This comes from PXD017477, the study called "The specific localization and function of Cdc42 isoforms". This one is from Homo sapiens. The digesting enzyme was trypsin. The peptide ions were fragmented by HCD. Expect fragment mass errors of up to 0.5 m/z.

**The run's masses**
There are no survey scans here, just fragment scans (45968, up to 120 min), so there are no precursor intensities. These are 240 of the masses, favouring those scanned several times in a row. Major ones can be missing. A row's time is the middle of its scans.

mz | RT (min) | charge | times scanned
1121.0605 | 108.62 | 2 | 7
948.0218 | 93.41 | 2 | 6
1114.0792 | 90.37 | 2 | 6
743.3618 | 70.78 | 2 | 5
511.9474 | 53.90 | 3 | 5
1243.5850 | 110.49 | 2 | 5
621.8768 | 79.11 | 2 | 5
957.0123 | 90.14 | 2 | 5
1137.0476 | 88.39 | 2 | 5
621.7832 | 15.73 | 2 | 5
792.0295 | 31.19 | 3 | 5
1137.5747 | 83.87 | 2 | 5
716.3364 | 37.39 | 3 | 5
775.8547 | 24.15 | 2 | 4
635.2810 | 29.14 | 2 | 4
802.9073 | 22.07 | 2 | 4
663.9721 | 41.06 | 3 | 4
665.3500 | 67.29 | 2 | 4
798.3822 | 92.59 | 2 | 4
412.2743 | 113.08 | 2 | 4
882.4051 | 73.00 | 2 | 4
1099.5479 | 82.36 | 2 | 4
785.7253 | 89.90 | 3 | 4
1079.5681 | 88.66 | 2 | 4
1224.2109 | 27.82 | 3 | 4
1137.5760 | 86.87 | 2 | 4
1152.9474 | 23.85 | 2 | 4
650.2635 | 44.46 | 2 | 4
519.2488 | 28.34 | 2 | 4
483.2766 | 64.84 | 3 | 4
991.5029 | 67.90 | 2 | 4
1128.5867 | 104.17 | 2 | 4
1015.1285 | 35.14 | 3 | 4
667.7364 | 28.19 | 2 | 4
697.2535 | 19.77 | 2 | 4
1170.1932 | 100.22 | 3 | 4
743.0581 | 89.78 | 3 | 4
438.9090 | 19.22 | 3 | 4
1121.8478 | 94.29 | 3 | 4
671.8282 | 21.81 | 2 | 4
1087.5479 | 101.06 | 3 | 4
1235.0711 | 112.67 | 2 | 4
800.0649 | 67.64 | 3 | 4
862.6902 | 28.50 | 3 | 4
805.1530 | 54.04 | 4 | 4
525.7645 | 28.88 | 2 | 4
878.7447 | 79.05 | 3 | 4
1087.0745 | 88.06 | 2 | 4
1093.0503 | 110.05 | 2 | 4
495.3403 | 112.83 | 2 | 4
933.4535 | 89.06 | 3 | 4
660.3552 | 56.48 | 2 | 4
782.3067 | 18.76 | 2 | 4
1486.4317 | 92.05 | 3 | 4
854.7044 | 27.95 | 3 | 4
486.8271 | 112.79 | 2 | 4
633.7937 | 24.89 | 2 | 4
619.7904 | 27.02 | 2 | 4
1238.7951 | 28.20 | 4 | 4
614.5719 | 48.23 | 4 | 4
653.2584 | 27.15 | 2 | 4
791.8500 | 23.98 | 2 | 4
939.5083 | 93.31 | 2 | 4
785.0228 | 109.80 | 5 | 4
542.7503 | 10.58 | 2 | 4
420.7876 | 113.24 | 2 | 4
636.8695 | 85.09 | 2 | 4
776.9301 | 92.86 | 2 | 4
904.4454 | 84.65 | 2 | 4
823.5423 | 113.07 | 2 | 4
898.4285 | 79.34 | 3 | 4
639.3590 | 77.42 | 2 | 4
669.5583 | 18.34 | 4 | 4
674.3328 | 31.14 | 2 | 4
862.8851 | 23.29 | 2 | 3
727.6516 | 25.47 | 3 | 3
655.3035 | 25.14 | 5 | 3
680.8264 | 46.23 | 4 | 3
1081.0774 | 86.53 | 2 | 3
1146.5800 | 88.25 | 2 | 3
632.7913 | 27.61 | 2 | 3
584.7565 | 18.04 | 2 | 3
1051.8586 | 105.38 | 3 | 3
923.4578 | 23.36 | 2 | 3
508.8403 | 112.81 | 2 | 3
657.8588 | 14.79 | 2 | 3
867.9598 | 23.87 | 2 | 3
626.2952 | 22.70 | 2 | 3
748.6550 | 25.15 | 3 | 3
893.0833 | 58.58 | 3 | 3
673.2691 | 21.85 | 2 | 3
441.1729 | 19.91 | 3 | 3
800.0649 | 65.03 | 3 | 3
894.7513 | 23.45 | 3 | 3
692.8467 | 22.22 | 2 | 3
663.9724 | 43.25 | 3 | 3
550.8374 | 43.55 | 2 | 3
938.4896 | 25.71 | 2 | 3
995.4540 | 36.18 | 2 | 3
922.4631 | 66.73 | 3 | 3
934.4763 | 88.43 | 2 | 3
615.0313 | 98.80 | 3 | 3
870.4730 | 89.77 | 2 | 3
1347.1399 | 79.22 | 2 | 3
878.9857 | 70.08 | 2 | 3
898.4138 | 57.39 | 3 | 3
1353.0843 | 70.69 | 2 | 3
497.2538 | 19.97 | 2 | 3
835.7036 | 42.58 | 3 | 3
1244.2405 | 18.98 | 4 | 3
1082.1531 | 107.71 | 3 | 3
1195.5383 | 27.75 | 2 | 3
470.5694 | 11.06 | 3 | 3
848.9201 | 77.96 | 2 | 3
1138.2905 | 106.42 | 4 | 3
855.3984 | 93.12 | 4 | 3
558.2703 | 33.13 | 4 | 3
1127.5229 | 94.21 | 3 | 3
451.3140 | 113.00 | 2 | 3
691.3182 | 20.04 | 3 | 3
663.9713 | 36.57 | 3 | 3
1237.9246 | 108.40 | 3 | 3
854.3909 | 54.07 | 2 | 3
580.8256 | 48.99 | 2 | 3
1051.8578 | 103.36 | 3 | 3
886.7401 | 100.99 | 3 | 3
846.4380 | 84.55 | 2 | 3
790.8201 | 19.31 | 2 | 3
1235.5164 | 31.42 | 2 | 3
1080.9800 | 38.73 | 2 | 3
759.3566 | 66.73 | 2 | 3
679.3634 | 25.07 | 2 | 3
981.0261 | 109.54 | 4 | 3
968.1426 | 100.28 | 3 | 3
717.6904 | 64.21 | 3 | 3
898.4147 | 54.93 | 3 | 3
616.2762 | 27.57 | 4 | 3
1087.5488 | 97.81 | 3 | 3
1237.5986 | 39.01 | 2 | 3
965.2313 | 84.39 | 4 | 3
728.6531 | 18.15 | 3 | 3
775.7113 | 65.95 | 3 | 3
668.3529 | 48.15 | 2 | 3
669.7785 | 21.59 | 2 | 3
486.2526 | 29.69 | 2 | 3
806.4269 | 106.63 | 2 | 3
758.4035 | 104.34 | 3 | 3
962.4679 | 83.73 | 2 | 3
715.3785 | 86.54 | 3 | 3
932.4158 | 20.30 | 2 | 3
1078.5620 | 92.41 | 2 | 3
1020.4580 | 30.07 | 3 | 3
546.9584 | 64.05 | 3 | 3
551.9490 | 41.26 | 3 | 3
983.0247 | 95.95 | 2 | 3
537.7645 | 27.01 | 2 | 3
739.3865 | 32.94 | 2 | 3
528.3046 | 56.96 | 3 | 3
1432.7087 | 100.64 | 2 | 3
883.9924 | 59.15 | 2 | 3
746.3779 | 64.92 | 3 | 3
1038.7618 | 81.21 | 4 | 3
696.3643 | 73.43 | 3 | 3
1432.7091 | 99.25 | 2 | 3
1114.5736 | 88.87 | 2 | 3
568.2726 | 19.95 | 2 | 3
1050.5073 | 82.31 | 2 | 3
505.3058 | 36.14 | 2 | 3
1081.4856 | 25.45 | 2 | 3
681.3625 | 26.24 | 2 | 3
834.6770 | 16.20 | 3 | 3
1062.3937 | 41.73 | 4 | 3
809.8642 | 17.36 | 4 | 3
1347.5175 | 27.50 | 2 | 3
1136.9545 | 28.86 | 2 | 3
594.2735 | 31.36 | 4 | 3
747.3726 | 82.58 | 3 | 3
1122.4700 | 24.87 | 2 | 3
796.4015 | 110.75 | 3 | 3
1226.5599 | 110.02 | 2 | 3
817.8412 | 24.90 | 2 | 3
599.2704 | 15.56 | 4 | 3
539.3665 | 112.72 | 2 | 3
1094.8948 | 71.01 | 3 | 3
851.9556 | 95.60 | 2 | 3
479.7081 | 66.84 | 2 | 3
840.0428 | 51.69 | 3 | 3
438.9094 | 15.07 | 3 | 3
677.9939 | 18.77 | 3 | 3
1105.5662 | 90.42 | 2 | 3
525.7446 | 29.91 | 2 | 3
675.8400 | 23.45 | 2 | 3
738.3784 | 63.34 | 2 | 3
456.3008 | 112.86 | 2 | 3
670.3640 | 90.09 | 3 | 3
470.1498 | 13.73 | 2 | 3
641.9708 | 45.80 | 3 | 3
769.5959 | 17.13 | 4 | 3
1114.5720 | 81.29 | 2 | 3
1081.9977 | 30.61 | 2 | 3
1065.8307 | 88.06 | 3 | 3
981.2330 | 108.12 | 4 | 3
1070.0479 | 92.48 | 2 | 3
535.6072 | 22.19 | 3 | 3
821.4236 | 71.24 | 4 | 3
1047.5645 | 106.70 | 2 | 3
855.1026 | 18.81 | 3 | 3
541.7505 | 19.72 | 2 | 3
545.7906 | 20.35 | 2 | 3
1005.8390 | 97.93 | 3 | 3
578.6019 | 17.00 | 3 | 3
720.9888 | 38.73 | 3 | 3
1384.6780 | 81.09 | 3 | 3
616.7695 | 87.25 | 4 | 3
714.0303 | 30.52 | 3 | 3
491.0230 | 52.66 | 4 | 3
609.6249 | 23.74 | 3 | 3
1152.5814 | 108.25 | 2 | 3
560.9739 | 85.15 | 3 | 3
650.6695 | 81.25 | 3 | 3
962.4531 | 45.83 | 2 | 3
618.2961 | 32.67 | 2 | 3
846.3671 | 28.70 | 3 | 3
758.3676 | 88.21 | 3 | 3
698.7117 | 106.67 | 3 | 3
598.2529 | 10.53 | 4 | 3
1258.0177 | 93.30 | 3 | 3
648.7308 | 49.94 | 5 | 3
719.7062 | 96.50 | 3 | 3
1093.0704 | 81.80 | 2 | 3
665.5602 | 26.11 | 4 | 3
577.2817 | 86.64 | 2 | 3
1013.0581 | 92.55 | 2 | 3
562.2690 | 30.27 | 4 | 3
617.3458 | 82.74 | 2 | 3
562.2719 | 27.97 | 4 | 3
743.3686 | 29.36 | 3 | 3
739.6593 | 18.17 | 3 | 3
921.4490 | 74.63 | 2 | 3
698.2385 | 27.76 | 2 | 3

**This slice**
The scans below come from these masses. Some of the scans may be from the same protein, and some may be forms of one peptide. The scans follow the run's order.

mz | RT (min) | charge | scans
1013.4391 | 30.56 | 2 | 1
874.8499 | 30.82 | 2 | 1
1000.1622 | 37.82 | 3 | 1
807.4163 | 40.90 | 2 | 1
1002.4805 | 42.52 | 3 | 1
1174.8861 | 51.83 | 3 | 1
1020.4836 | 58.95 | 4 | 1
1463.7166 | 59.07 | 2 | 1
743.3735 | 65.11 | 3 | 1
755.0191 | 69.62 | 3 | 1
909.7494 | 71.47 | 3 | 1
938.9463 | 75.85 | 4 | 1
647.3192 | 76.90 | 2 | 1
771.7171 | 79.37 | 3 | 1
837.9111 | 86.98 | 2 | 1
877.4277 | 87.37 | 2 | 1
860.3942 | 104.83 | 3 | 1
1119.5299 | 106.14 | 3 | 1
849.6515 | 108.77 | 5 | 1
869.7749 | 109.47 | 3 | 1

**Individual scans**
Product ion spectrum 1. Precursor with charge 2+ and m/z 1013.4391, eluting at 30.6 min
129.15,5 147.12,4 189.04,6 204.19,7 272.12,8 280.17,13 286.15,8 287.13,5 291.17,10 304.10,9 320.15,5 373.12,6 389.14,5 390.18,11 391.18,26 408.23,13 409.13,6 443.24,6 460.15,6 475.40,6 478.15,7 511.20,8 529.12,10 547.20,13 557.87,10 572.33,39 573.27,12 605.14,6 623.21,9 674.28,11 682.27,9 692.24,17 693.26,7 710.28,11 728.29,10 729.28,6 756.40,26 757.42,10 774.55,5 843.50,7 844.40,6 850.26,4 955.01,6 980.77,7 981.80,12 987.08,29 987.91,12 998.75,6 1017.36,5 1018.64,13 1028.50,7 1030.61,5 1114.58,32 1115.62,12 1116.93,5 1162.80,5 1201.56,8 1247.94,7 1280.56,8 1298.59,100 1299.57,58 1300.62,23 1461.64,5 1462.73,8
Suggested sequence: STDSSSYPSPCASPSPPSSGK (90%)
Protein: 3'-5' RNA helicase YTHDC2 (YTHDC2, Q9H6S0)
Explained peaks: y1+ at 147.12, y2+ at 204.19, y3+ at 291.17, y5+ at 475.40, y6+ at 572.33, y8+ at 756.40, y9+ at 843.50, y11+ at 1017.36, y12+ at 1114.58, y12++ at 557.87, y13+ at 1201.56, y14+ at 1298.59, y15+ at 1461.64, b2+ at 189.04, b3+ at 304.10, b4+ at 391.18, b5+ at 478.15, b7+ at 728.29, y1-H2O+ at 129.15, y14-H2O+ at 1280.56, b3-H2O+ at 286.15, b4-H2O+ at 373.12, b5-H2O+ at 460.15, b6-H2O+ at 547.20, b7-H2O+ at 710.28, y6+ iso1 at 573.27, b7+ iso1 at 729.28, y8+ iso1 at 757.42, y12+ iso1 at 1115.62, y14+ iso1 at 1299.57

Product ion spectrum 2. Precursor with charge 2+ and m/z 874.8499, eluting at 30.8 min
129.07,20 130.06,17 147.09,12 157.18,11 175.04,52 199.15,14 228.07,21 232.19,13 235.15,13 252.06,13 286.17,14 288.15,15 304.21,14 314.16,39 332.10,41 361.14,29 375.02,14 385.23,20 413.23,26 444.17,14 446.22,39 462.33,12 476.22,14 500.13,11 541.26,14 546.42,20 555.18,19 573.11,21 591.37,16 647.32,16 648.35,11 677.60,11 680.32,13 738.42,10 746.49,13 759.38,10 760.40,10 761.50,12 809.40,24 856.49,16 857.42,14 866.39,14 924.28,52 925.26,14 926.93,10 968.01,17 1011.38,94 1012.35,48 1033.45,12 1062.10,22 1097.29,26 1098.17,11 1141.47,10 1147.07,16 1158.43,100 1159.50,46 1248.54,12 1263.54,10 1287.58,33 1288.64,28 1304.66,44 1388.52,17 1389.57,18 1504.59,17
Suggested sequence: SSADTEFSDECTTAER (90%)
Protein: 3'-5' RNA helicase YTHDC2 (YTHDC2, Q9H6S0)
Explained peaks: y2+ at 304.21, y4+ at 476.22, y6+ at 680.32, y7+ at 809.40, y8+ at 924.28, y9+ at 1011.38, y10+ at 1158.43, y11+ at 1287.58, y12+ at 1388.52, b4+ at 361.14, y2-H2O+ at 286.17, y10-NH3+ at 1141.47, b3-H2O+ at 228.07, b5-H2O+ at 444.17, b6-H2O+ at 573.11, a2+ at 147.09, y1-H2O+ or b2-H2O+ at 157.18, b2+ or y1+ at 175.04, y8+ iso1 at 925.26, y9+ iso1 at 1012.35, y10+ iso1 at 1159.50, y11+ iso1 at 1288.64, y12+ iso1 at 1389.57

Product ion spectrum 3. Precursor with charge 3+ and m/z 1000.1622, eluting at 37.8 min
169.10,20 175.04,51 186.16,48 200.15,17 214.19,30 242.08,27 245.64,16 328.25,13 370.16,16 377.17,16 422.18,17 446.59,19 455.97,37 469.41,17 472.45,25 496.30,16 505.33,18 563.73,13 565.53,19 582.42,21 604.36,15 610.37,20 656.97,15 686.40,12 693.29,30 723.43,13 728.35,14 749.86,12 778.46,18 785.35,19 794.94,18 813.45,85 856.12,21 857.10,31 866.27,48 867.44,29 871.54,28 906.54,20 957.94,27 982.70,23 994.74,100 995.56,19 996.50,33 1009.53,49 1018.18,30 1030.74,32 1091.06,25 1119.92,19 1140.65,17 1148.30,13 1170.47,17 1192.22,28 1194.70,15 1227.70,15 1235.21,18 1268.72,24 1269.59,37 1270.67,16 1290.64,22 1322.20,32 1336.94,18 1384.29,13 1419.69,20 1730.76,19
Suggested sequence: AANRDLATPVMQPCTALDSHKELNTSSK (90%)
Protein: Gamma-taxilin (TXLNG, Q9NUQ3)
Explained peaks: y4+ at 422.18, y7+ at 778.46, y8+ at 906.54, y16+ at 1730.76, y16++ at 866.27, b8+ at 813.45, b9++ at 455.97, b10+ at 1009.53, b11+ at 1140.65, b12+ at 1268.72, y26-H2O++ at 1419.69, b15++ or a8+ at 785.35, y16-H2O++ or y24-H2O+++ at 857.10

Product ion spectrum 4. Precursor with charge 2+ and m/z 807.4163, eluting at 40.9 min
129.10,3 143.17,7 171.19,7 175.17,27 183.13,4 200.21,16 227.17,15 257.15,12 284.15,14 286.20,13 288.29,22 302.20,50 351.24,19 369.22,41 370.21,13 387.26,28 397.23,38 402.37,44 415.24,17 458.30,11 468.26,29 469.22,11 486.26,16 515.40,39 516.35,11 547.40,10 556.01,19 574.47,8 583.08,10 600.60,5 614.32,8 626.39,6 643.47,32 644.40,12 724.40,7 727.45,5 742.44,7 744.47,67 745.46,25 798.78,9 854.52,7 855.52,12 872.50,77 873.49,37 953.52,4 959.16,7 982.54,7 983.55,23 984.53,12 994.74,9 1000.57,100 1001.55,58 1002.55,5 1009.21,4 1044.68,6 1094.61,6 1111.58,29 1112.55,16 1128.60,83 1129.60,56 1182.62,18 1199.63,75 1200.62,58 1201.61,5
Suggested sequence: EDGLAQQQTQLNLR (99%)
Protein: Fatty acid synthase (FASN, P49327)
Explained peaks: y1+ at 175.17, y2+ at 288.29, y3+ at 402.37, y4+ at 515.40, y5+ at 643.47, y6+ at 744.47, y7+ at 872.50, y8+ at 1000.57, y9+ at 1128.60, y10+ at 1199.63, y10++ at 600.60, b3+ at 302.20, b4+ at 415.24, b5+ at 486.26, b6+ at 614.32, b7+ at 742.44, y5-NH3+ at 626.39, y6-NH3+ at 727.45, y7-H2O+ at 854.52, y7-NH3+ at 855.52, y8-H2O+ at 982.54, y8-NH3+ at 983.55, y9-NH3+ at 1111.58, y9-H2O++ at 556.01, y10-NH3+ at 1182.62, b2-H2O+ at 227.17, b3-H2O+ at 284.15, b4-H2O+ at 397.23, b5-H2O+ at 468.26, b7-H2O+ at 724.40, b9-H2O+ at 953.52, a4+ at 387.26, a5+ at 458.30, p-H2O++ at 798.78, b5-H2O+ iso1 at 469.22, y4+ iso1 at 516.35, y5+ iso1 at 644.40, y6+ iso1 at 745.46, y7+ iso1 at 873.49, y8-NH3+ iso1 at 984.53, y8+ iso1 at 1001.55, y9-NH3+ iso1 at 1112.55, y9+ iso1 at 1129.60, y10+ iso1 at 1200.62

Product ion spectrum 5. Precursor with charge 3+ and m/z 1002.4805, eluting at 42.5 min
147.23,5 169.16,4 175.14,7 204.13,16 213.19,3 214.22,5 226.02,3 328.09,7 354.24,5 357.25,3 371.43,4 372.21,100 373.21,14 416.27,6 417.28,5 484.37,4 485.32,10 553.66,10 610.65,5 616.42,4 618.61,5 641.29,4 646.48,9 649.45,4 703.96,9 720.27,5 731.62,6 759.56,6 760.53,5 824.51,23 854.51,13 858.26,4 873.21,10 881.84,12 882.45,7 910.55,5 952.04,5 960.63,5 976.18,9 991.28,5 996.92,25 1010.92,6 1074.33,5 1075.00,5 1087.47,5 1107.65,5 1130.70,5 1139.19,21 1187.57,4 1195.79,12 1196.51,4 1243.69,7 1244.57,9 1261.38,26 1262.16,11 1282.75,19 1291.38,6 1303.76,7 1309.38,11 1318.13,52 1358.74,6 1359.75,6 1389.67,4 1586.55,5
Suggested sequence: GRGGPPGQFHDNANGGQN(deam)GTVQEIMIPAGK (85%) or GRGGPPGQFHDNAN(deam)GGQNGTVQEIMIPAGK (10%)
The fragments leave the site open.
Protein: Far upstream element-binding protein 2 (KHSRP, Q92945)
Explained peaks (first sequence): y1+ at 147.23, y2+ at 204.13, y4+ at 372.21, y5+ at 485.32, y6+ at 616.42, y12+ at 1243.69, y13+ at 1358.74, y25++ at 1291.38, b2+ at 214.22, b4+ at 328.09, b5++ at 213.19, b9+ at 854.51, b11++ at 553.66, b13++ at 646.48, b17++ at 824.51, b18++ at 881.84, b19++ at 910.55, b23++ at 1139.19, b24++ at 1195.79, b25++ at 1261.38, b20-H2O++ at 952.04, p-H2O+++ at 996.92, y4+ iso1 at 373.21, y13+ iso1 at 1359.75

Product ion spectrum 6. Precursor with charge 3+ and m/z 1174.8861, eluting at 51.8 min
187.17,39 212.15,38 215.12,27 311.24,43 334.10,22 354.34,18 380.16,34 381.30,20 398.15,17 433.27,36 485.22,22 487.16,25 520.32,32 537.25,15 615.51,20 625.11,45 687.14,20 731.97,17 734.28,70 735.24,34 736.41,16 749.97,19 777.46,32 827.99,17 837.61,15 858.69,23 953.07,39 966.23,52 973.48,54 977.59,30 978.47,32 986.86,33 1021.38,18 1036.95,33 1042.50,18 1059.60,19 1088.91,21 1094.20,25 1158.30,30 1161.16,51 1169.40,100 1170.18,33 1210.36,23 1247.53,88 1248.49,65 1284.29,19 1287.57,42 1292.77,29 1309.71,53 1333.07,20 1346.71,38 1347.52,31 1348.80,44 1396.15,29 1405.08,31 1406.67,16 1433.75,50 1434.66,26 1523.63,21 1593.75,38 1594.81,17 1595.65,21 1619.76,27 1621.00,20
Suggested sequence: TLLEGEESRMSGECAPNVSVSVSTSHTTISGGGSR (90%)
Protein: Keratin, type II cytoskeletal 1 (KRT1, P04264) (or a close relative), a common contaminant
Explained peaks: y5+ at 433.27, y6+ at 520.32, y8+ at 734.28, y11+ at 1059.60, y13+ at 1247.53, y14+ at 1346.71, y15+ at 1433.75, y17+ at 1619.76, y27++ at 1333.07, b2+ at 215.12, b15+ at 1593.75, b21++ at 1088.91, y11-NH3+ at 1042.50, a2+ at 187.17, y8+ iso1 at 735.24, y13+ iso1 at 1248.49, y14+ iso1 at 1347.52, y15+ iso1 at 1434.66, b15+ iso1 at 1594.81

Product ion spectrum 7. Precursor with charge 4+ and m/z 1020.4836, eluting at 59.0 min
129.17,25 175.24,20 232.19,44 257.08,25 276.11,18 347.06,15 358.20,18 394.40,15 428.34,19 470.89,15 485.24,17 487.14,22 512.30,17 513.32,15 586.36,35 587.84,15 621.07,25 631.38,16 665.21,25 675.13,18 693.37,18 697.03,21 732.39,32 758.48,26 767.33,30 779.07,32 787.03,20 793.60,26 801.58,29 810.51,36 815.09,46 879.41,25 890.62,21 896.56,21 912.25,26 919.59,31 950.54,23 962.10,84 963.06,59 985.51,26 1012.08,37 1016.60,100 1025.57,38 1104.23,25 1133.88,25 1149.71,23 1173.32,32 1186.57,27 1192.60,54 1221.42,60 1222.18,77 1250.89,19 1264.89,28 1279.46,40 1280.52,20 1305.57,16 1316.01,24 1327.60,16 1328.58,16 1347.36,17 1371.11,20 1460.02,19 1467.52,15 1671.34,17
Suggested sequence: QQTFPHYEASSATTSPFFKPPAQHLNGSAAFNGVDDGR picked at isotope +1 (85%) or something else (15%)
Protein: Protein numb homolog (NUMB, P49757)
Explained peaks: y1+ at 175.24, y2+ at 232.19, y3+ at 347.06, y7+ at 732.39, y8+ at 879.41, y9+ at 950.54, y13+ at 1279.46, y14++ at 697.03, y19++ at 962.10, y22++ at 1173.32, y23++ at 1221.42, y23+++ at 815.09, y25++ at 1316.01, y30+++ at 1016.60, b2+ at 257.08, b2++ at 129.17, b3+ at 358.20, b4-H2O+ at 487.14, y13+ iso1 at 1280.52

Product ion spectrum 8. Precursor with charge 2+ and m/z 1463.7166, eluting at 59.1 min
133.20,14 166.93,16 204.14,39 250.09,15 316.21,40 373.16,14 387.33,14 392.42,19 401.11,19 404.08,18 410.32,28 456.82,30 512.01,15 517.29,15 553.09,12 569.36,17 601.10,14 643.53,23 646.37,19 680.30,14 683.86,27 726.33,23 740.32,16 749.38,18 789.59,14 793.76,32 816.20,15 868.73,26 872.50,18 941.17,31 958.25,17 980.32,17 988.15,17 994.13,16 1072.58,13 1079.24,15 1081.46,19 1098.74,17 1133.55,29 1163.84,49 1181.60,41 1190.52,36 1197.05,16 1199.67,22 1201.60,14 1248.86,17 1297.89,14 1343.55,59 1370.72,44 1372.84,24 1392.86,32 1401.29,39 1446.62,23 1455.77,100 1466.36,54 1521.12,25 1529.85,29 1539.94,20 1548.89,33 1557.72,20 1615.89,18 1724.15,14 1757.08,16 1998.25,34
Against scan 4, the neutral mass is about 1312.60 Da heavier. Shared peaks include scan 4's y5+, y7+ and y10+.
Suggested sequence: ADEASELACPTPKEDGLAQQQTQLNLR (90%)
Protein: Fatty acid synthase (FASN, P49327)
Explained peaks: y5+ at 643.53, y7+ at 872.50, y10+ at 1199.67, y25++ at 1370.72, b3+ at 316.21, b4+ at 387.33, b15+ at 1557.72, y6-H2O+ at 726.33, y10-H2O+ at 1181.60

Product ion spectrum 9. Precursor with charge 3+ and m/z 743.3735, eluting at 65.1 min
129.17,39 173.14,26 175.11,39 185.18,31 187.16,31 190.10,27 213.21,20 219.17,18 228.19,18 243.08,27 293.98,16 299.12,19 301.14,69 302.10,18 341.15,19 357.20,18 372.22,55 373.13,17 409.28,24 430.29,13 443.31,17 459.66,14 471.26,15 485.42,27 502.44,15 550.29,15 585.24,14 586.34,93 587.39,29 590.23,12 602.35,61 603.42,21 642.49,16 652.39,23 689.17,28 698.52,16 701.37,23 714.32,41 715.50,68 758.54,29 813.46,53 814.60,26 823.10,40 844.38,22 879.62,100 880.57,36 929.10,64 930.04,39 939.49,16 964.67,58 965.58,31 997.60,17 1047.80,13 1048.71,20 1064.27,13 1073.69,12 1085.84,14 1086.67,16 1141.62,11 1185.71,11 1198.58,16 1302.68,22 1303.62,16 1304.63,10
Suggested sequence: DGQAVLENVSEGGKELPGCLGR (90%)
Protein: N-acylglucosamine 2-epimerase (RENBP, P51606)
Explained peaks: y1+ at 175.11, y6+ at 602.35, y7+ at 715.50, y8+ at 844.38, y11+ at 1086.67, y13+ at 1302.68, y14++ at 701.37, y15++ at 758.54, y16++ at 823.10, y17++ at 879.62, y18++ at 929.10, y19++ at 964.67, b2+ at 173.14, b3+ at 301.14, b4+ at 372.22, b5+ at 471.26, y4-H2O+ at 430.29, a5+ at 443.31, b4+ iso1 at 373.13, y6+ iso1 at 603.42, y13+ iso1 at 1303.62

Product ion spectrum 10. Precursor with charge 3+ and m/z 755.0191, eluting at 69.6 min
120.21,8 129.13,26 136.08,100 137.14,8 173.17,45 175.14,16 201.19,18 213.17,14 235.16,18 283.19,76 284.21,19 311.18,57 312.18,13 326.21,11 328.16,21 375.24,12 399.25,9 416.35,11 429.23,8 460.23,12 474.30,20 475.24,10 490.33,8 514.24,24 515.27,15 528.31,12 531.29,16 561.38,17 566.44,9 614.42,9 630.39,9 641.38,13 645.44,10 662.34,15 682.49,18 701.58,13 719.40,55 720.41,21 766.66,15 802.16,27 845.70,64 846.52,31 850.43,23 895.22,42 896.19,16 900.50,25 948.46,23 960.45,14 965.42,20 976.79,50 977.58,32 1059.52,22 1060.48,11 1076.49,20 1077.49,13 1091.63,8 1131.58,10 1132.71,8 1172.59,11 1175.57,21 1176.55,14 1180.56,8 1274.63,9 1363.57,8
Suggested sequence: MKPDIVCIPDDADMGTADSLR (90%)
Protein: Translation initiation factor eIF2B subunit gamma (EIF2B3, Q9NR50)
Explained peaks: y1+ at 175.14, y3+ at 375.24, y4+ at 490.33, y5+ at 561.38, y6+ at 662.34, y7+ at 719.40, y8+ at 850.43, y9+ at 965.42, y13+ at 1363.57, y13++ at 682.49, b8+ at 900.50, b11++ at 614.42, y9-NH3+ at 948.46, y7+ iso1 at 720.41

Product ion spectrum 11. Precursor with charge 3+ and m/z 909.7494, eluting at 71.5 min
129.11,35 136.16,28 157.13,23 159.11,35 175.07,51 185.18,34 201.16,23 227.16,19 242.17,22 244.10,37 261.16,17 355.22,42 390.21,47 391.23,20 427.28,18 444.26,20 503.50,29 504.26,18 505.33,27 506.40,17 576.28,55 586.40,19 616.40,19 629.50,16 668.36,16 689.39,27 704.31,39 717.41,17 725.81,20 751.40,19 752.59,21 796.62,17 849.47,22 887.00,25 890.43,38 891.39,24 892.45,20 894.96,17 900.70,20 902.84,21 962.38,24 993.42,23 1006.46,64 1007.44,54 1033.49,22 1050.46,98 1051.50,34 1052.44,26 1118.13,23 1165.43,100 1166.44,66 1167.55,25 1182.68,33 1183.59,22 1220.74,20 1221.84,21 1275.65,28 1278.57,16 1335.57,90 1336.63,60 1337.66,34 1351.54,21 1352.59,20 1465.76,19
Suggested sequence: AIDKNFDSDISSVGIDGCWQADSQR (90%)
Protein: E3 ubiquitin-protein transferase RMND5A (RMND5A, Q9H871)
Explained peaks: y1+ at 175.07, y3+ at 390.21, y4+ at 505.33, y5+ at 576.28, y6+ at 704.31, y7+ at 890.43, y8+ at 993.42, y9+ at 1050.46, y10+ at 1165.43, y11+ at 1278.57, y12+ at 1335.57, y12++ at 668.36, y18++ at 962.38, b2+ at 185.18, b6+ at 689.39, b9+ at 1006.46, b14++ at 725.81, y9-NH3+ at 1033.49, y14-H2O++ at 752.59, a2+ or y1-H2O+ at 157.13, immonium W at 159.11, y9+ iso1 at 1051.50, y10+ iso1 at 1166.44, y12+ iso1 at 1336.63

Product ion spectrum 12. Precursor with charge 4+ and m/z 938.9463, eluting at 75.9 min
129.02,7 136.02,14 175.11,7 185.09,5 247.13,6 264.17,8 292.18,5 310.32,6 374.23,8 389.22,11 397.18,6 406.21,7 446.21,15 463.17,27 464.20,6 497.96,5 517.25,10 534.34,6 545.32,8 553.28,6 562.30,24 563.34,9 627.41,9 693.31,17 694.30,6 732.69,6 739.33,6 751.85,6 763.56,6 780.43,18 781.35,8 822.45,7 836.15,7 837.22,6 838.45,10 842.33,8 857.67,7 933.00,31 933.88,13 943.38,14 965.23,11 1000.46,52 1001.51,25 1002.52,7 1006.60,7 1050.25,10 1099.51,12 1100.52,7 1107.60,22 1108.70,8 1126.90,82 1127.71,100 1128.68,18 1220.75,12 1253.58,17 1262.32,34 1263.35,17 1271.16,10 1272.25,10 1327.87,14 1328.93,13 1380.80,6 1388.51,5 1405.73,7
Suggested sequence: GTHTGVWVGVSGSETSEALSRDPETLVGYSMVGCQR (90%)
Protein: Fatty acid synthase (FASN, P49327)
Explained peaks: y1+ at 175.11, y3+ at 406.21, y4+ at 463.17, y5+ at 562.30, y6+ at 693.31, y7+ at 780.43, y8+ at 943.38, y9+ at 1000.46, y10+ at 1099.51, b4+ at 397.18, b6+ at 553.28, b7+ at 739.33, b8+ at 838.45, b10++ at 497.96, b21++ at 1050.25, b22++ at 1107.60, b24++ at 1220.75, b25++ at 1271.16, b28++ at 1405.73, y3-NH3+ at 389.22, y4-NH3+ at 446.21, y5-NH3+ at 545.32, b25-H2O++ at 1262.32, b26++ or y25-H2O++ at 1327.87, immonium Y at 136.02, y4+ iso1 at 464.20, y5+ iso1 at 563.34, y6+ iso1 at 694.30, y7+ iso1 at 781.35, y9+ iso1 at 1001.51, y10+ iso1 at 1100.52

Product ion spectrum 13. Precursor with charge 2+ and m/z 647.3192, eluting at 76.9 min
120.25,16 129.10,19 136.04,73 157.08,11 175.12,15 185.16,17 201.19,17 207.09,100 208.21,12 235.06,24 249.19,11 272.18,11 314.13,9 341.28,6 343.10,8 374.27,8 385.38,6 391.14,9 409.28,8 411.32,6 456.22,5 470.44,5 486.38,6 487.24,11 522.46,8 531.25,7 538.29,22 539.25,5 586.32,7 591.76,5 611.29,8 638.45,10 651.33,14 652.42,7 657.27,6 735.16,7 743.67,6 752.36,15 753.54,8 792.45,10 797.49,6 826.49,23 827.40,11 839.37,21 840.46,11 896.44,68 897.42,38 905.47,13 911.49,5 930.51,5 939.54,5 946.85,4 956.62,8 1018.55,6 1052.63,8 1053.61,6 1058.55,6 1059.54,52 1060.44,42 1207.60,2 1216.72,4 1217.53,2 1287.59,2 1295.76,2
Suggested sequence: SFYGSTLFLCR (90%)
Protein: Fatty acid synthase (FASN, P49327)
Explained peaks: y1+ at 175.12, y3+ at 391.14, y4+ at 538.29, y5+ at 651.33, y6+ at 752.36, y7+ at 839.37, y8+ at 896.44, y9+ at 1059.54, b2+ at 235.06, y1-H2O+ at 157.08, y7-H2O++ at 411.32, a2+ at 207.09, p-H2O++ at 638.45, immonium F at 120.25, immonium Y at 136.04, y4+ iso1 at 539.25, y5+ iso1 at 652.42, y6+ iso1 at 753.54, y7+ iso1 at 840.46, y8+ iso1 at 897.42, y9+ iso1 at 1060.44

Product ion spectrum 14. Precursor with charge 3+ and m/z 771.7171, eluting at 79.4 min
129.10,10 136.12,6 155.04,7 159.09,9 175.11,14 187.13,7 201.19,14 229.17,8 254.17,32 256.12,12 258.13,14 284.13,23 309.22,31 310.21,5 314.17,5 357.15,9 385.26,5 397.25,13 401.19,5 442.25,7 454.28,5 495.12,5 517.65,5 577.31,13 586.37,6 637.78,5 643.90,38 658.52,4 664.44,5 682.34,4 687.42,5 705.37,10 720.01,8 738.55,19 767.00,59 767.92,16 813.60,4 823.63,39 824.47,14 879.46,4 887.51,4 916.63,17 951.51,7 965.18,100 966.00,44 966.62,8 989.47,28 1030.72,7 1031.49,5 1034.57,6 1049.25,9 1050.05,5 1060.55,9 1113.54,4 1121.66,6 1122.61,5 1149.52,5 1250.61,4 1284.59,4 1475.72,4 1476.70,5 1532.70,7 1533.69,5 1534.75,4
Suggested sequence: VGPMPWLGPQTDESIKGLCER (90%)
Protein: Ferrochelatase, mitochondrial (FECH, P22830)
Explained peaks: y1+ at 175.11, y5+ at 577.31, y6+ at 705.37, y9+ at 1034.57, y10+ at 1149.52, y11+ at 1250.61, y13+ at 1475.72, y13++ at 738.55, y14+ at 1532.70, y14++ at 767.00, y15++ at 823.63, y16++ at 916.63, y17++ at 965.18, y17+++ at 643.90, y18++ at 1030.72, b3+ at 254.17, b4+ at 385.26, y8-H2O+ at 887.51, a2+ at 129.10, a4+ at 357.15, immonium W at 159.09, y14+ iso1 at 1533.69

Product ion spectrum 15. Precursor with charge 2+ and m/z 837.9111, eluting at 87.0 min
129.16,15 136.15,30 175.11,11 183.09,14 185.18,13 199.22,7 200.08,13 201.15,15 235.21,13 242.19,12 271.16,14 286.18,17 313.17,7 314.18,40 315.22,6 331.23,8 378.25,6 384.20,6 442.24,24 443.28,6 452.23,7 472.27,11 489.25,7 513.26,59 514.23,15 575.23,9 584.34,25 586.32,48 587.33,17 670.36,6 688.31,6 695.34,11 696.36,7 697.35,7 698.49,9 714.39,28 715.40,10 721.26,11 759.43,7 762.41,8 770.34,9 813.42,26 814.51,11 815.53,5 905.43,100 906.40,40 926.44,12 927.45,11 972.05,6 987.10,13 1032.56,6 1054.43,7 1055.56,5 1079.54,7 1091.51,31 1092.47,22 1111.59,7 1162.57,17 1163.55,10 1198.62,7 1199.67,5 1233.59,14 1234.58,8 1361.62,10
Suggested sequence: [+42.0106]-SAIQAAWPSGTECIAK (90%)
Protein: Tyrosine-protein kinase CSK (CSK, P41240)
Explained peaks: y3+ at 331.23, y7+ at 721.26, y9+ at 905.43, y10+ at 1091.51, y11+ at 1162.57, y12+ at 1233.59, y13+ at 1361.62, b3+ at 314.18, b4+ at 442.24, b5+ at 513.26, b6+ at 584.34, b7+ at 770.34, y1-H2O+ at 129.16, y2-H2O+ at 200.08, y3-H2O+ at 313.17, b2-H2O+ at 183.09, a3+ at 286.18, a9+ at 926.44, b2+ or y2-NH3+ at 201.15, b4+ iso1 at 443.28, b5+ iso1 at 514.23, y9+ iso1 at 906.40, y10+ iso1 at 1092.47, y11+ iso1 at 1163.55, y12+ iso1 at 1234.58

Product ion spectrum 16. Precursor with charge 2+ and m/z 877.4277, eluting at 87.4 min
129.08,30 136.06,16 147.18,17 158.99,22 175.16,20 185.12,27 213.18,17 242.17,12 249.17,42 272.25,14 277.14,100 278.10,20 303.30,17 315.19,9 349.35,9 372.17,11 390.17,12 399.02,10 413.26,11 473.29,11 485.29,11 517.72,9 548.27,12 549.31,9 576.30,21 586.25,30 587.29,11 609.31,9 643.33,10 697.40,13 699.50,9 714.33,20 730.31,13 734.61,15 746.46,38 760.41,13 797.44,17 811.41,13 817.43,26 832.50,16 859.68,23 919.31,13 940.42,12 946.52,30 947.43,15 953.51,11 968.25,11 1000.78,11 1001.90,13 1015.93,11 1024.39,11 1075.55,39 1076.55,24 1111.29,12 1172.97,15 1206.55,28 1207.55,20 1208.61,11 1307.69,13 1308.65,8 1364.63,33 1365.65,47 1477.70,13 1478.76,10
Suggested sequence: FEIGTMEEAGICGLGVK (90%)
Protein: Gamma-taxilin (TXLNG, Q9NUQ3)
Explained peaks: y1+ at 147.18, y3+ at 303.30, y5+ at 473.29, y6+ at 576.30, y8+ at 746.46, y9+ at 817.43, y10+ at 946.52, y11+ at 1075.55, y12+ at 1206.55, y13+ at 1307.69, y14+ at 1364.63, y15+ at 1477.70, b2+ at 277.14, b3+ at 390.17, b5+ at 548.27, y1-H2O+ at 129.08, b3-H2O+ at 372.17, b8-H2O+ at 919.31, a2+ at 249.17, y10+ iso1 at 947.43, y11+ iso1 at 1076.55, y12+ iso1 at 1207.55, y13+ iso1 at 1308.65, y15+ iso1 at 1478.76

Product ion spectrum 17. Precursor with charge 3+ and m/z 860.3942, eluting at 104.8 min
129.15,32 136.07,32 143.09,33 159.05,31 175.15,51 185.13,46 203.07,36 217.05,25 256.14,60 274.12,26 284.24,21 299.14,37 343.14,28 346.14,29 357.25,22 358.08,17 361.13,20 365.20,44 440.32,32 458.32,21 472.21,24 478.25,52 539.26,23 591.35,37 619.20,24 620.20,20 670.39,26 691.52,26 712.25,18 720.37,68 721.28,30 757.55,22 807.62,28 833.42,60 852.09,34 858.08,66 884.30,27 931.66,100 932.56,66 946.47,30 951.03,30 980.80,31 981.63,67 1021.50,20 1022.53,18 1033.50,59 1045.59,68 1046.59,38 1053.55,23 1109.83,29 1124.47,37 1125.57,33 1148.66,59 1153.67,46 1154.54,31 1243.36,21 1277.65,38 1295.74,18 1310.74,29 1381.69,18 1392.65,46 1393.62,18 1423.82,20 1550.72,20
Suggested sequence: DSASEEVFTTMASVCHTLMVQHR (90%)
Protein: Ubiquitin-protein ligase E3C (UBE3C, Q15386)
Explained peaks: y1+ at 175.15, y3+ at 440.32, y4+ at 539.26, y5+ at 670.39, y7+ at 884.30, y8+ at 1021.50, y9+ at 1124.47, y11+ at 1310.74, y12+ at 1381.69, y12++ at 691.52, y14++ at 807.62, y15++ at 858.08, y16++ at 931.66, y17++ at 980.80, y18++ at 1045.59, y19++ at 1109.83, y20++ at 1153.67, b2+ at 203.07, b3+ at 274.12, b4+ at 361.13, b6+ at 619.20, b3-H2O+ at 256.14, b4-H2O+ at 343.14, b5-H2O+ at 472.21, y9+ iso1 at 1125.57

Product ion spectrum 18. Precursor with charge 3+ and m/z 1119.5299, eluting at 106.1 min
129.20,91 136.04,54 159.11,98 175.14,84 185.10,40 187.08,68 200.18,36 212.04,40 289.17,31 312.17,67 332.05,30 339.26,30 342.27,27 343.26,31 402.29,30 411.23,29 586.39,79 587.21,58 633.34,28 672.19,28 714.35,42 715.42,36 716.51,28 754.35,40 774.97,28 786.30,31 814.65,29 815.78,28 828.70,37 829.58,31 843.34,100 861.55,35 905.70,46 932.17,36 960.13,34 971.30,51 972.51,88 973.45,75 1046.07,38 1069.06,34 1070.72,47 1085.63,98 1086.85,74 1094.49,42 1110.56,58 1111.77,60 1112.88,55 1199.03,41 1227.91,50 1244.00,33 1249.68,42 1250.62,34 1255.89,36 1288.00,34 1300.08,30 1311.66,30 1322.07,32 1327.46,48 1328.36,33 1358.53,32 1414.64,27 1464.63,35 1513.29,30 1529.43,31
Suggested sequence: SVLGGDCLLKFSLD[-18.0106]VCEAM[+15.9949]EYLEGNNFVHR (15%) or SVLGGDCLLKFSLDVCE[-18.0106]AM[+15.9949]EYLEGNNFVHR (10%) or SVLGGDCLLKFSLDVCEAM[+15.9949]E[-18.0106]YLEGNNFVHR (10%) or something else (65%)
The fragments leave the site open.
Protein: Tyrosine-protein kinase CSK (CSK, P41240), if the peptide is right
Explained peaks (first sequence): y1+ at 175.14, y2+ at 312.17, y3+ at 411.23, y5+ at 672.19, y6+ at 786.30, y7+ at 843.34, y8+ at 972.51, y9+ at 1085.63, y18++ at 1069.06, y24++ at 1414.64, y27++ at 1529.43, b2+ at 187.08, b4-H2O+ at 339.26, a2+ at 159.11, immonium Y at 136.04

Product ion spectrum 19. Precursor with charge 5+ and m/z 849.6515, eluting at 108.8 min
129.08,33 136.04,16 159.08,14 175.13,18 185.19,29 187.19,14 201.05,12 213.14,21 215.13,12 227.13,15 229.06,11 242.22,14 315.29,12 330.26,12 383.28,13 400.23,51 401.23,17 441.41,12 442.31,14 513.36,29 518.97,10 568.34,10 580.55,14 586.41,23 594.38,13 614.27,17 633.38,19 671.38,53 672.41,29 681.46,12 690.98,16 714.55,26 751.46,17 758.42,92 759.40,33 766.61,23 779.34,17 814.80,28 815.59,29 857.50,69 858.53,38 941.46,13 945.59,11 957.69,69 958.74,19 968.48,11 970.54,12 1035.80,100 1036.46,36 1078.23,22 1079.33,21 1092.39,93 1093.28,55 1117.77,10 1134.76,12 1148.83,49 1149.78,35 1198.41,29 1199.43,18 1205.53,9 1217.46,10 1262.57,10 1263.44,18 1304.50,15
Suggested sequence: RRHEGLPGLAVQWGAIGDVGILVETMSTNDTIVSGTLPQR (90%)
Protein: Fatty acid synthase (FASN, P49327)
Explained peaks: y1+ at 175.13, y3+ at 400.23, y4+ at 513.36, y5+ at 614.27, y6+ at 671.38, y7+ at 758.42, y8+ at 857.50, y9+ at 970.54, b14++ at 779.34, b18++ at 957.69, b20++ at 1035.80, b20+++ at 690.98, b22++ at 1148.83, b23++ at 1198.41, b24++ at 1262.57, a1+ at 129.08, b21++ or b31+++ at 1092.39, immonium W at 159.08, y3+ iso1 at 401.23, y6+ iso1 at 672.41, y7+ iso1 at 759.40, y8+ iso1 at 858.53

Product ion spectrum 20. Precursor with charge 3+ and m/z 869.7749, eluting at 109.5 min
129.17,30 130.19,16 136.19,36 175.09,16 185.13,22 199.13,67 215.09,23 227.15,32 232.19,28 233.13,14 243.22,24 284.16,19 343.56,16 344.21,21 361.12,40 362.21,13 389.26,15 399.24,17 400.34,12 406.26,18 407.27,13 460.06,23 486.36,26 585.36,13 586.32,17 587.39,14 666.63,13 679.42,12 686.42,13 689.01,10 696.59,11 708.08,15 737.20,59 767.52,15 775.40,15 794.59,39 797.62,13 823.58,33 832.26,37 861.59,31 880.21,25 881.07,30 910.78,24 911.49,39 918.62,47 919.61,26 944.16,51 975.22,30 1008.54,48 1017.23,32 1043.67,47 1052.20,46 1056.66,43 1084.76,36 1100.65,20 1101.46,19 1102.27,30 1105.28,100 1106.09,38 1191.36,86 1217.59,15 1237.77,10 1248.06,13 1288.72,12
Suggested sequence: IIGDPYKVQQACEMVMDILRER (90%)
Protein: Far upstream element-binding protein 2 (KHSRP, Q92945)
Explained peaks: y1+ at 175.09, y5+ at 686.42, y13++ at 797.62, y14++ at 861.59, y15++ at 910.78, y16++ at 975.22, y17++ at 1056.66, y18++ at 1105.28, y18+++ at 737.20, y19+++ at 775.40, y20++ at 1191.36, y20+++ at 794.59, y21++ at 1248.06, y21+++ at 832.26, b2+ at 227.15, b3+ at 284.16, b4+ at 399.24, b21++ at 1217.59, y11-H2O++ at 689.01, a2+ at 199.13, immonium Y at 136.19

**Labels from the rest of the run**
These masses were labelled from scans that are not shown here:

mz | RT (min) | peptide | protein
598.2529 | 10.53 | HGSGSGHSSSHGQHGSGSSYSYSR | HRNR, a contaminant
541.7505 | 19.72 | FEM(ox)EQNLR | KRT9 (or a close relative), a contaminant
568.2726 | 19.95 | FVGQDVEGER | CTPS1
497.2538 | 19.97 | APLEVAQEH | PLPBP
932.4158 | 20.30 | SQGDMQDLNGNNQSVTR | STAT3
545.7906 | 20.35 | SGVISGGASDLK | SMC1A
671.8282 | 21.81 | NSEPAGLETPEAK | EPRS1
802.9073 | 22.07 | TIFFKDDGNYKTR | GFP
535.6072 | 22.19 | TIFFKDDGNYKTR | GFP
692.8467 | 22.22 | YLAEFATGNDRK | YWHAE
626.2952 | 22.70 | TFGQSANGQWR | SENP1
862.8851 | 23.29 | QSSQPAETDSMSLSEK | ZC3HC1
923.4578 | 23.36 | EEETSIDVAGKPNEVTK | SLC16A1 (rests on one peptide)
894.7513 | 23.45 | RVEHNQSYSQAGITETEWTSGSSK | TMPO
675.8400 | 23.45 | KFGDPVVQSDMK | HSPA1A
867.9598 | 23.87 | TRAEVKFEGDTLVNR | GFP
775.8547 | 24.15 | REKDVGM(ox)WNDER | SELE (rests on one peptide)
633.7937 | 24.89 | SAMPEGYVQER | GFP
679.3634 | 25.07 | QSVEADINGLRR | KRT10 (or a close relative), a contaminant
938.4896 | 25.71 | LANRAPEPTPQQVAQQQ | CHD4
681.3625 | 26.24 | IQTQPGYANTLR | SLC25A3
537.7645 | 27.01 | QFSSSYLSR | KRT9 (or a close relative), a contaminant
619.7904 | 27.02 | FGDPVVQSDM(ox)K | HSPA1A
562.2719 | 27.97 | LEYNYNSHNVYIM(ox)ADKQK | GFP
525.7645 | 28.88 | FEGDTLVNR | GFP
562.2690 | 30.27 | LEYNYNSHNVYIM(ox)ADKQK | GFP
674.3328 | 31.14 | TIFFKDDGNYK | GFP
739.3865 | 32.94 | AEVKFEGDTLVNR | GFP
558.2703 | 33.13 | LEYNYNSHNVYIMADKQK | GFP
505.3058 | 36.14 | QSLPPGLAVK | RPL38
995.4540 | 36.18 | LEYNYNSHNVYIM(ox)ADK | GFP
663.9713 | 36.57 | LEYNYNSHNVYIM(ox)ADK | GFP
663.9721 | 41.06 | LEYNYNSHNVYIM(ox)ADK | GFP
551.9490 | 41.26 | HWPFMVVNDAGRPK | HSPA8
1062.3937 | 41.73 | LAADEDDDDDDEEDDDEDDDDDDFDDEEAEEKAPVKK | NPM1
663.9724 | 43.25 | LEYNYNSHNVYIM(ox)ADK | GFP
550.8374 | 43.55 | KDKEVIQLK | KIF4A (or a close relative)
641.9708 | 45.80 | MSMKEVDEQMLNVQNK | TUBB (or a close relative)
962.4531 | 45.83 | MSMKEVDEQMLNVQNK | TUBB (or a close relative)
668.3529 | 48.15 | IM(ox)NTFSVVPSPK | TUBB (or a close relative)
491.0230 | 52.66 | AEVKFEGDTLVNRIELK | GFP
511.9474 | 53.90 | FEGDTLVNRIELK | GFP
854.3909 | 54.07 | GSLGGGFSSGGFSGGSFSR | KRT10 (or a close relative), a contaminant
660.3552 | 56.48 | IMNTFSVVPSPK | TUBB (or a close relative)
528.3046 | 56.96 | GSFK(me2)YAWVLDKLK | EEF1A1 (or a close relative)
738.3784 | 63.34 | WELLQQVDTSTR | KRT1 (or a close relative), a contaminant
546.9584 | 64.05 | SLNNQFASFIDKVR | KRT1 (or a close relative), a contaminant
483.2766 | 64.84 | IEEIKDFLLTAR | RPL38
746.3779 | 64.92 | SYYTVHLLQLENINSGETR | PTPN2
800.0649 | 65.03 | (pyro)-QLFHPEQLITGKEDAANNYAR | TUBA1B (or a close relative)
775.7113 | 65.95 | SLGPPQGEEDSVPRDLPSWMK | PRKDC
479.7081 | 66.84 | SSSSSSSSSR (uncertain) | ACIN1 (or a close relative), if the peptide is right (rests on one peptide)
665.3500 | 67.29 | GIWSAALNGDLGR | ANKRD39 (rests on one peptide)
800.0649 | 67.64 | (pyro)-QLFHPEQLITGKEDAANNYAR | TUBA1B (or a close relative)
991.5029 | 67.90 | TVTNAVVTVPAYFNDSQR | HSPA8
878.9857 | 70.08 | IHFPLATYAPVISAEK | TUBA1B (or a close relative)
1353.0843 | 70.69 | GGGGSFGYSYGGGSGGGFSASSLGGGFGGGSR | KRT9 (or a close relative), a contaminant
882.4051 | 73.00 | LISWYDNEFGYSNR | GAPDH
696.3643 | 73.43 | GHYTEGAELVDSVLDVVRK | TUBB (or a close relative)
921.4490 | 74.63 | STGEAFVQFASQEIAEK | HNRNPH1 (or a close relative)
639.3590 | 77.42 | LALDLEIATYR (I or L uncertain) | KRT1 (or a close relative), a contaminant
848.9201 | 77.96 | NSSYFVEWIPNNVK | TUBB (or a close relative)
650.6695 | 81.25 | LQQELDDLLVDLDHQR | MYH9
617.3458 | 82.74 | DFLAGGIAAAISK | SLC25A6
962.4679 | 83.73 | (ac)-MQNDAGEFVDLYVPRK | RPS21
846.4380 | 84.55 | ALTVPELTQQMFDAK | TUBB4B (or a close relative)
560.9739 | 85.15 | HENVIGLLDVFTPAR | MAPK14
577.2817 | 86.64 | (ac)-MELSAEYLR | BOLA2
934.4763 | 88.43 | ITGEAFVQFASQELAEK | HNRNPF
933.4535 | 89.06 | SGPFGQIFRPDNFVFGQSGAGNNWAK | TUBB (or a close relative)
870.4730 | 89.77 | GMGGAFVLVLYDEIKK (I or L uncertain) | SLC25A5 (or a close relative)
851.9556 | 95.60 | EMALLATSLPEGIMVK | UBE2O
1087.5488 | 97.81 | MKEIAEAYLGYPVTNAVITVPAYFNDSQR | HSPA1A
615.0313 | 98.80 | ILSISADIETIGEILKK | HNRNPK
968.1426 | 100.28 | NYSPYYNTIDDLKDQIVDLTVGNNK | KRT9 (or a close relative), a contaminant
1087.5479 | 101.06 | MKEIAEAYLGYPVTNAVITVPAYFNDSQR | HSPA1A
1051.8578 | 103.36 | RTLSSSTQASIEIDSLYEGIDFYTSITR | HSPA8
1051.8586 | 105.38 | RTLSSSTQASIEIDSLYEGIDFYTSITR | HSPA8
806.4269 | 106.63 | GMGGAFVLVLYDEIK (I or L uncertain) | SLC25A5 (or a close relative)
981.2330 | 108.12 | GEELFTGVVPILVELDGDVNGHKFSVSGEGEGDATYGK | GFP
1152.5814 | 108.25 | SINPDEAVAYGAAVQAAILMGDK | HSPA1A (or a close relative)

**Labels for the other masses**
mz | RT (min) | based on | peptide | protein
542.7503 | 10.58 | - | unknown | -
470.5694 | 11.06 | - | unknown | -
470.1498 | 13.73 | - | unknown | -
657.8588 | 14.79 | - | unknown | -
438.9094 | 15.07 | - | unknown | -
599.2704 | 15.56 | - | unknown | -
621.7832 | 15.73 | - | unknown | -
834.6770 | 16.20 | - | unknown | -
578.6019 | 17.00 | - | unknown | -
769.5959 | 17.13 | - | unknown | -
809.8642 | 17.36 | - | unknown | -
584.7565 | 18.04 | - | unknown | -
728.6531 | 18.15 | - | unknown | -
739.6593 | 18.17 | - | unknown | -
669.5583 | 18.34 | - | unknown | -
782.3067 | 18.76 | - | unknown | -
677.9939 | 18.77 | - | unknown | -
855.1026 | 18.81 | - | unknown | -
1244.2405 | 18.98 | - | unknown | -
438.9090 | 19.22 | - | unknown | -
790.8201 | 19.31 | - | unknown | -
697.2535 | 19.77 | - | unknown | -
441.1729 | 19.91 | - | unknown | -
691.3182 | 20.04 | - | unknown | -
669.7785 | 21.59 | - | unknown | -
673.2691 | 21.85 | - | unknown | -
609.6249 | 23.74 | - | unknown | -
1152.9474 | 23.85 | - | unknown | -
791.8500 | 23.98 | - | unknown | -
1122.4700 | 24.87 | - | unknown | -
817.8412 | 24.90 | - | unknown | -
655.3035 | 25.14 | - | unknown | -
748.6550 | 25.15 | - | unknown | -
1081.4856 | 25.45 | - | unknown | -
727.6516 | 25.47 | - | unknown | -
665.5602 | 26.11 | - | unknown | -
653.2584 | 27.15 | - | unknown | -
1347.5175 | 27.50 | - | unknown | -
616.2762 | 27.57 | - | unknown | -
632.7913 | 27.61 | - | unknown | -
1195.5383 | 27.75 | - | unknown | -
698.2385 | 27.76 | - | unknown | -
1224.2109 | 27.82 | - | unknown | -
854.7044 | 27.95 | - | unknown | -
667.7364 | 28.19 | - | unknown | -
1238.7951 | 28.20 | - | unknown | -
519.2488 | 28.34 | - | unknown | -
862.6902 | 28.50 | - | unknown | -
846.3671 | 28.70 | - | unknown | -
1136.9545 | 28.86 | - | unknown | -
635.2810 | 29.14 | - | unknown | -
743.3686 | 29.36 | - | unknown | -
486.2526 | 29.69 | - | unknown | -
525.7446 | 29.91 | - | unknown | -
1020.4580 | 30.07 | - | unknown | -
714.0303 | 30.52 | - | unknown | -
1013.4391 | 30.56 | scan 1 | STDSSSYPSPCASPSPPSSGK | YTHDC2
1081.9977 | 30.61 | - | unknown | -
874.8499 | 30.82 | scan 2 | SSADTEFSDECTTAER | YTHDC2
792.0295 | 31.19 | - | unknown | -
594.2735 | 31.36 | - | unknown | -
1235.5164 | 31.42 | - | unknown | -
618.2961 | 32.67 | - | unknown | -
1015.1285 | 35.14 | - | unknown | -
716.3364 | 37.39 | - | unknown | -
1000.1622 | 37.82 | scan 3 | AANRDLATPVMQPCTALDSHKELNTSSK | TXLNG
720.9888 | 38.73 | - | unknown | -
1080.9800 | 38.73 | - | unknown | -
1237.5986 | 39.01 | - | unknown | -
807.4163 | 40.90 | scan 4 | EDGLAQQQTQLNLR | FASN
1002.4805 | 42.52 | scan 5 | GRGGPPGQFHDNANGGQN(deam)GTVQEIMIPAGK (site uncertain) | KHSRP
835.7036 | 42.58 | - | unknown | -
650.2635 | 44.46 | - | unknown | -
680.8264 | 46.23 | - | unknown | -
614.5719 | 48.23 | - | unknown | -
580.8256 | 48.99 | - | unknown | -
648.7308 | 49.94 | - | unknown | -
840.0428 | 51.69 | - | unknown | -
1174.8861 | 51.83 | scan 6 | TLLEGEESRMSGECAPNVSVSVSTSHTTISGGGSR | KRT1 (or a close relative), a contaminant
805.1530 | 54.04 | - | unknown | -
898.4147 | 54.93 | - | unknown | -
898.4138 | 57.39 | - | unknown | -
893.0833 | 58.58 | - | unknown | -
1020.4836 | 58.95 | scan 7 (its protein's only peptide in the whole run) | QQTFPHYEASSATTSPFFKPPAQHLNGSAAFNGVDDGR picked at isotope +1 | NUMB (rests on one peptide)
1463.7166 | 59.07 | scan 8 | ADEASELACPTPKEDGLAQQQTQLNLR | FASN
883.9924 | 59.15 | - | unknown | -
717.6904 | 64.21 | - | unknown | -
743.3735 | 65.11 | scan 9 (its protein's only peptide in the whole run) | DGQAVLENVSEGGKELPGCLGR | RENBP (rests on one peptide)
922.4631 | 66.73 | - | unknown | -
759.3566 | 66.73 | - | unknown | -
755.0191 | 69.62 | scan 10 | MKPDIVCIPDDADMGTADSLR | EIF2B3
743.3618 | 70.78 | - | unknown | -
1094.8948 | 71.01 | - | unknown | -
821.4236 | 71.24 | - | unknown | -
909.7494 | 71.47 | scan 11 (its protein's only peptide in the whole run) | AIDKNFDSDISSVGIDGCWQADSQR | RMND5A (rests on one peptide)
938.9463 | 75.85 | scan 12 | GTHTGVWVGVSGSETSEALSRDPETLVGYSMVGCQR | FASN
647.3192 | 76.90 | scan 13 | SFYGSTLFLCR | FASN
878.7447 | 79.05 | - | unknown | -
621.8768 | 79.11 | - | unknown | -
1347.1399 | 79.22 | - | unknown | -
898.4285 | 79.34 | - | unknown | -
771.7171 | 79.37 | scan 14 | VGPMPWLGPQTDESIKGLCER | FECH
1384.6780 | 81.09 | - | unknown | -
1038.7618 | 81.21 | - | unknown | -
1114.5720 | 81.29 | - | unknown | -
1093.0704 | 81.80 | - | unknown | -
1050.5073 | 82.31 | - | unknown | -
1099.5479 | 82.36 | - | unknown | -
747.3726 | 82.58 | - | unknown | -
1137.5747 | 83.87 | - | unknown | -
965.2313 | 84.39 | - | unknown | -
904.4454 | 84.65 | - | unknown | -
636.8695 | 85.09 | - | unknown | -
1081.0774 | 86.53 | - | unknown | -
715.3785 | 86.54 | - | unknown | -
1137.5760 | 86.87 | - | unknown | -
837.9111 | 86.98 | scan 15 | [+42.0106]-SAIQAAWPSGTECIAK | CSK
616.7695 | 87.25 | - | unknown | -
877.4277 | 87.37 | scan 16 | FEIGTMEEAGICGLGVK | TXLNG
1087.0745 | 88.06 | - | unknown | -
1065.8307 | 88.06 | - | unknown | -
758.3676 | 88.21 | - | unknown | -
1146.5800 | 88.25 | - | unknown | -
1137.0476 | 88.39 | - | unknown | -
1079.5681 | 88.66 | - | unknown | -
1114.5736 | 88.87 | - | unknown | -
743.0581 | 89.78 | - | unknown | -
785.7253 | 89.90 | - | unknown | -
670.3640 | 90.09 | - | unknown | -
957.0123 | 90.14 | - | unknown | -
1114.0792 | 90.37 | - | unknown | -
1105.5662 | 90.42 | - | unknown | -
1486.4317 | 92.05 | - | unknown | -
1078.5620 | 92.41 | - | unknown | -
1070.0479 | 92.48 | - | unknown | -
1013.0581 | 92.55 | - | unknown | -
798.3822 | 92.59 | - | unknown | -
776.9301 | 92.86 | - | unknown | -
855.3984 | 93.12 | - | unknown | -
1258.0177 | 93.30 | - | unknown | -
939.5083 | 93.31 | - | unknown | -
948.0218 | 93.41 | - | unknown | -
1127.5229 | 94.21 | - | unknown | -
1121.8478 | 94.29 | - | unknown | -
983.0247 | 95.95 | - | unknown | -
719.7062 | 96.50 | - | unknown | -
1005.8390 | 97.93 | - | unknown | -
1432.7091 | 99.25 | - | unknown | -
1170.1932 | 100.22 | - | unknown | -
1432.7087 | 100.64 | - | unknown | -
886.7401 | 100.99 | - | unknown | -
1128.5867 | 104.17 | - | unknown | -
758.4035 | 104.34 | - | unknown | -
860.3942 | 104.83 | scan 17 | DSASEEVFTTMASVCHTLMVQHR | UBE3C
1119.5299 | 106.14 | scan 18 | SVLGGDCLLKFSLD[-18.0106]VCEAM[+15.9949]EYLEGNNFVHR (only a guess) | CSK, if the peptide is right
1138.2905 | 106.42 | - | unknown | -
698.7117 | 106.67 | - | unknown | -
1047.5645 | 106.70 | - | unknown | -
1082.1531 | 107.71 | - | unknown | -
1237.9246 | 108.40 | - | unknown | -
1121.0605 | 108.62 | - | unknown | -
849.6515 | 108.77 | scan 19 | RRHEGLPGLAVQWGAIGDVGILVETMSTNDTIVSGTLPQR | FASN
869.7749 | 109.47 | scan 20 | IIGDPYKVQQACEMVMDILRER | KHSRP
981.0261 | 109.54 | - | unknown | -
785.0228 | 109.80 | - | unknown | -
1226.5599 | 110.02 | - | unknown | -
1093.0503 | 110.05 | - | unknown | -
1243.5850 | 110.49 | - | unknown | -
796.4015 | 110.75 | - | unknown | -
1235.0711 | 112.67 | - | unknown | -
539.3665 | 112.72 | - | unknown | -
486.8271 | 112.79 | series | likely an ethoxylated polymer, one of a series 44.026 Da apart in neutral mass | -
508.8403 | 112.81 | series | likely an ethoxylated polymer, one of a series 44.026 Da apart in neutral mass | -
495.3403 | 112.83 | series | likely an ethoxylated polymer, one of a series 44.026 Da apart in neutral mass | -
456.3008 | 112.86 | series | likely an ethoxylated polymer, one of a series 44.026 Da apart in neutral mass | -
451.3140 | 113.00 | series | likely an ethoxylated polymer, one of a series 44.026 Da apart in neutral mass | -
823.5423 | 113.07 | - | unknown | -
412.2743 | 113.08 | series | likely an ethoxylated polymer, one of a series 44.026 Da apart in neutral mass | -
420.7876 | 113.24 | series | likely an ethoxylated polymer, one of a series 44.026 Da apart in neutral mass | -

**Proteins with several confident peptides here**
- Scans 1 and 2: 2 peptides of 3'-5' RNA helicase YTHDC2 (YTHDC2, Q9H6S0). These scans cover residues 1201-1216 and 1255-1275 of its 1430 residues.
- Scans 3 and 16: 2 peptides of Gamma-taxilin (TXLNG, Q9NUQ3). These scans cover residues 35-51 and 467-494 of its 528 residues.
- Scans 4, 8, 12, 13 and 19: 5 peptides of Fatty acid synthase (FASN, P49327). These scans cover residues 102-137, 1394-1404, 2048-2087 and 2194-2220 of its 2511 residues.
- Scans 5 and 20: 2 peptides of Far upstream element-binding protein 2 (KHSRP, Q92945). These scans cover residues 215-244 and 285-306 of its 711 residues.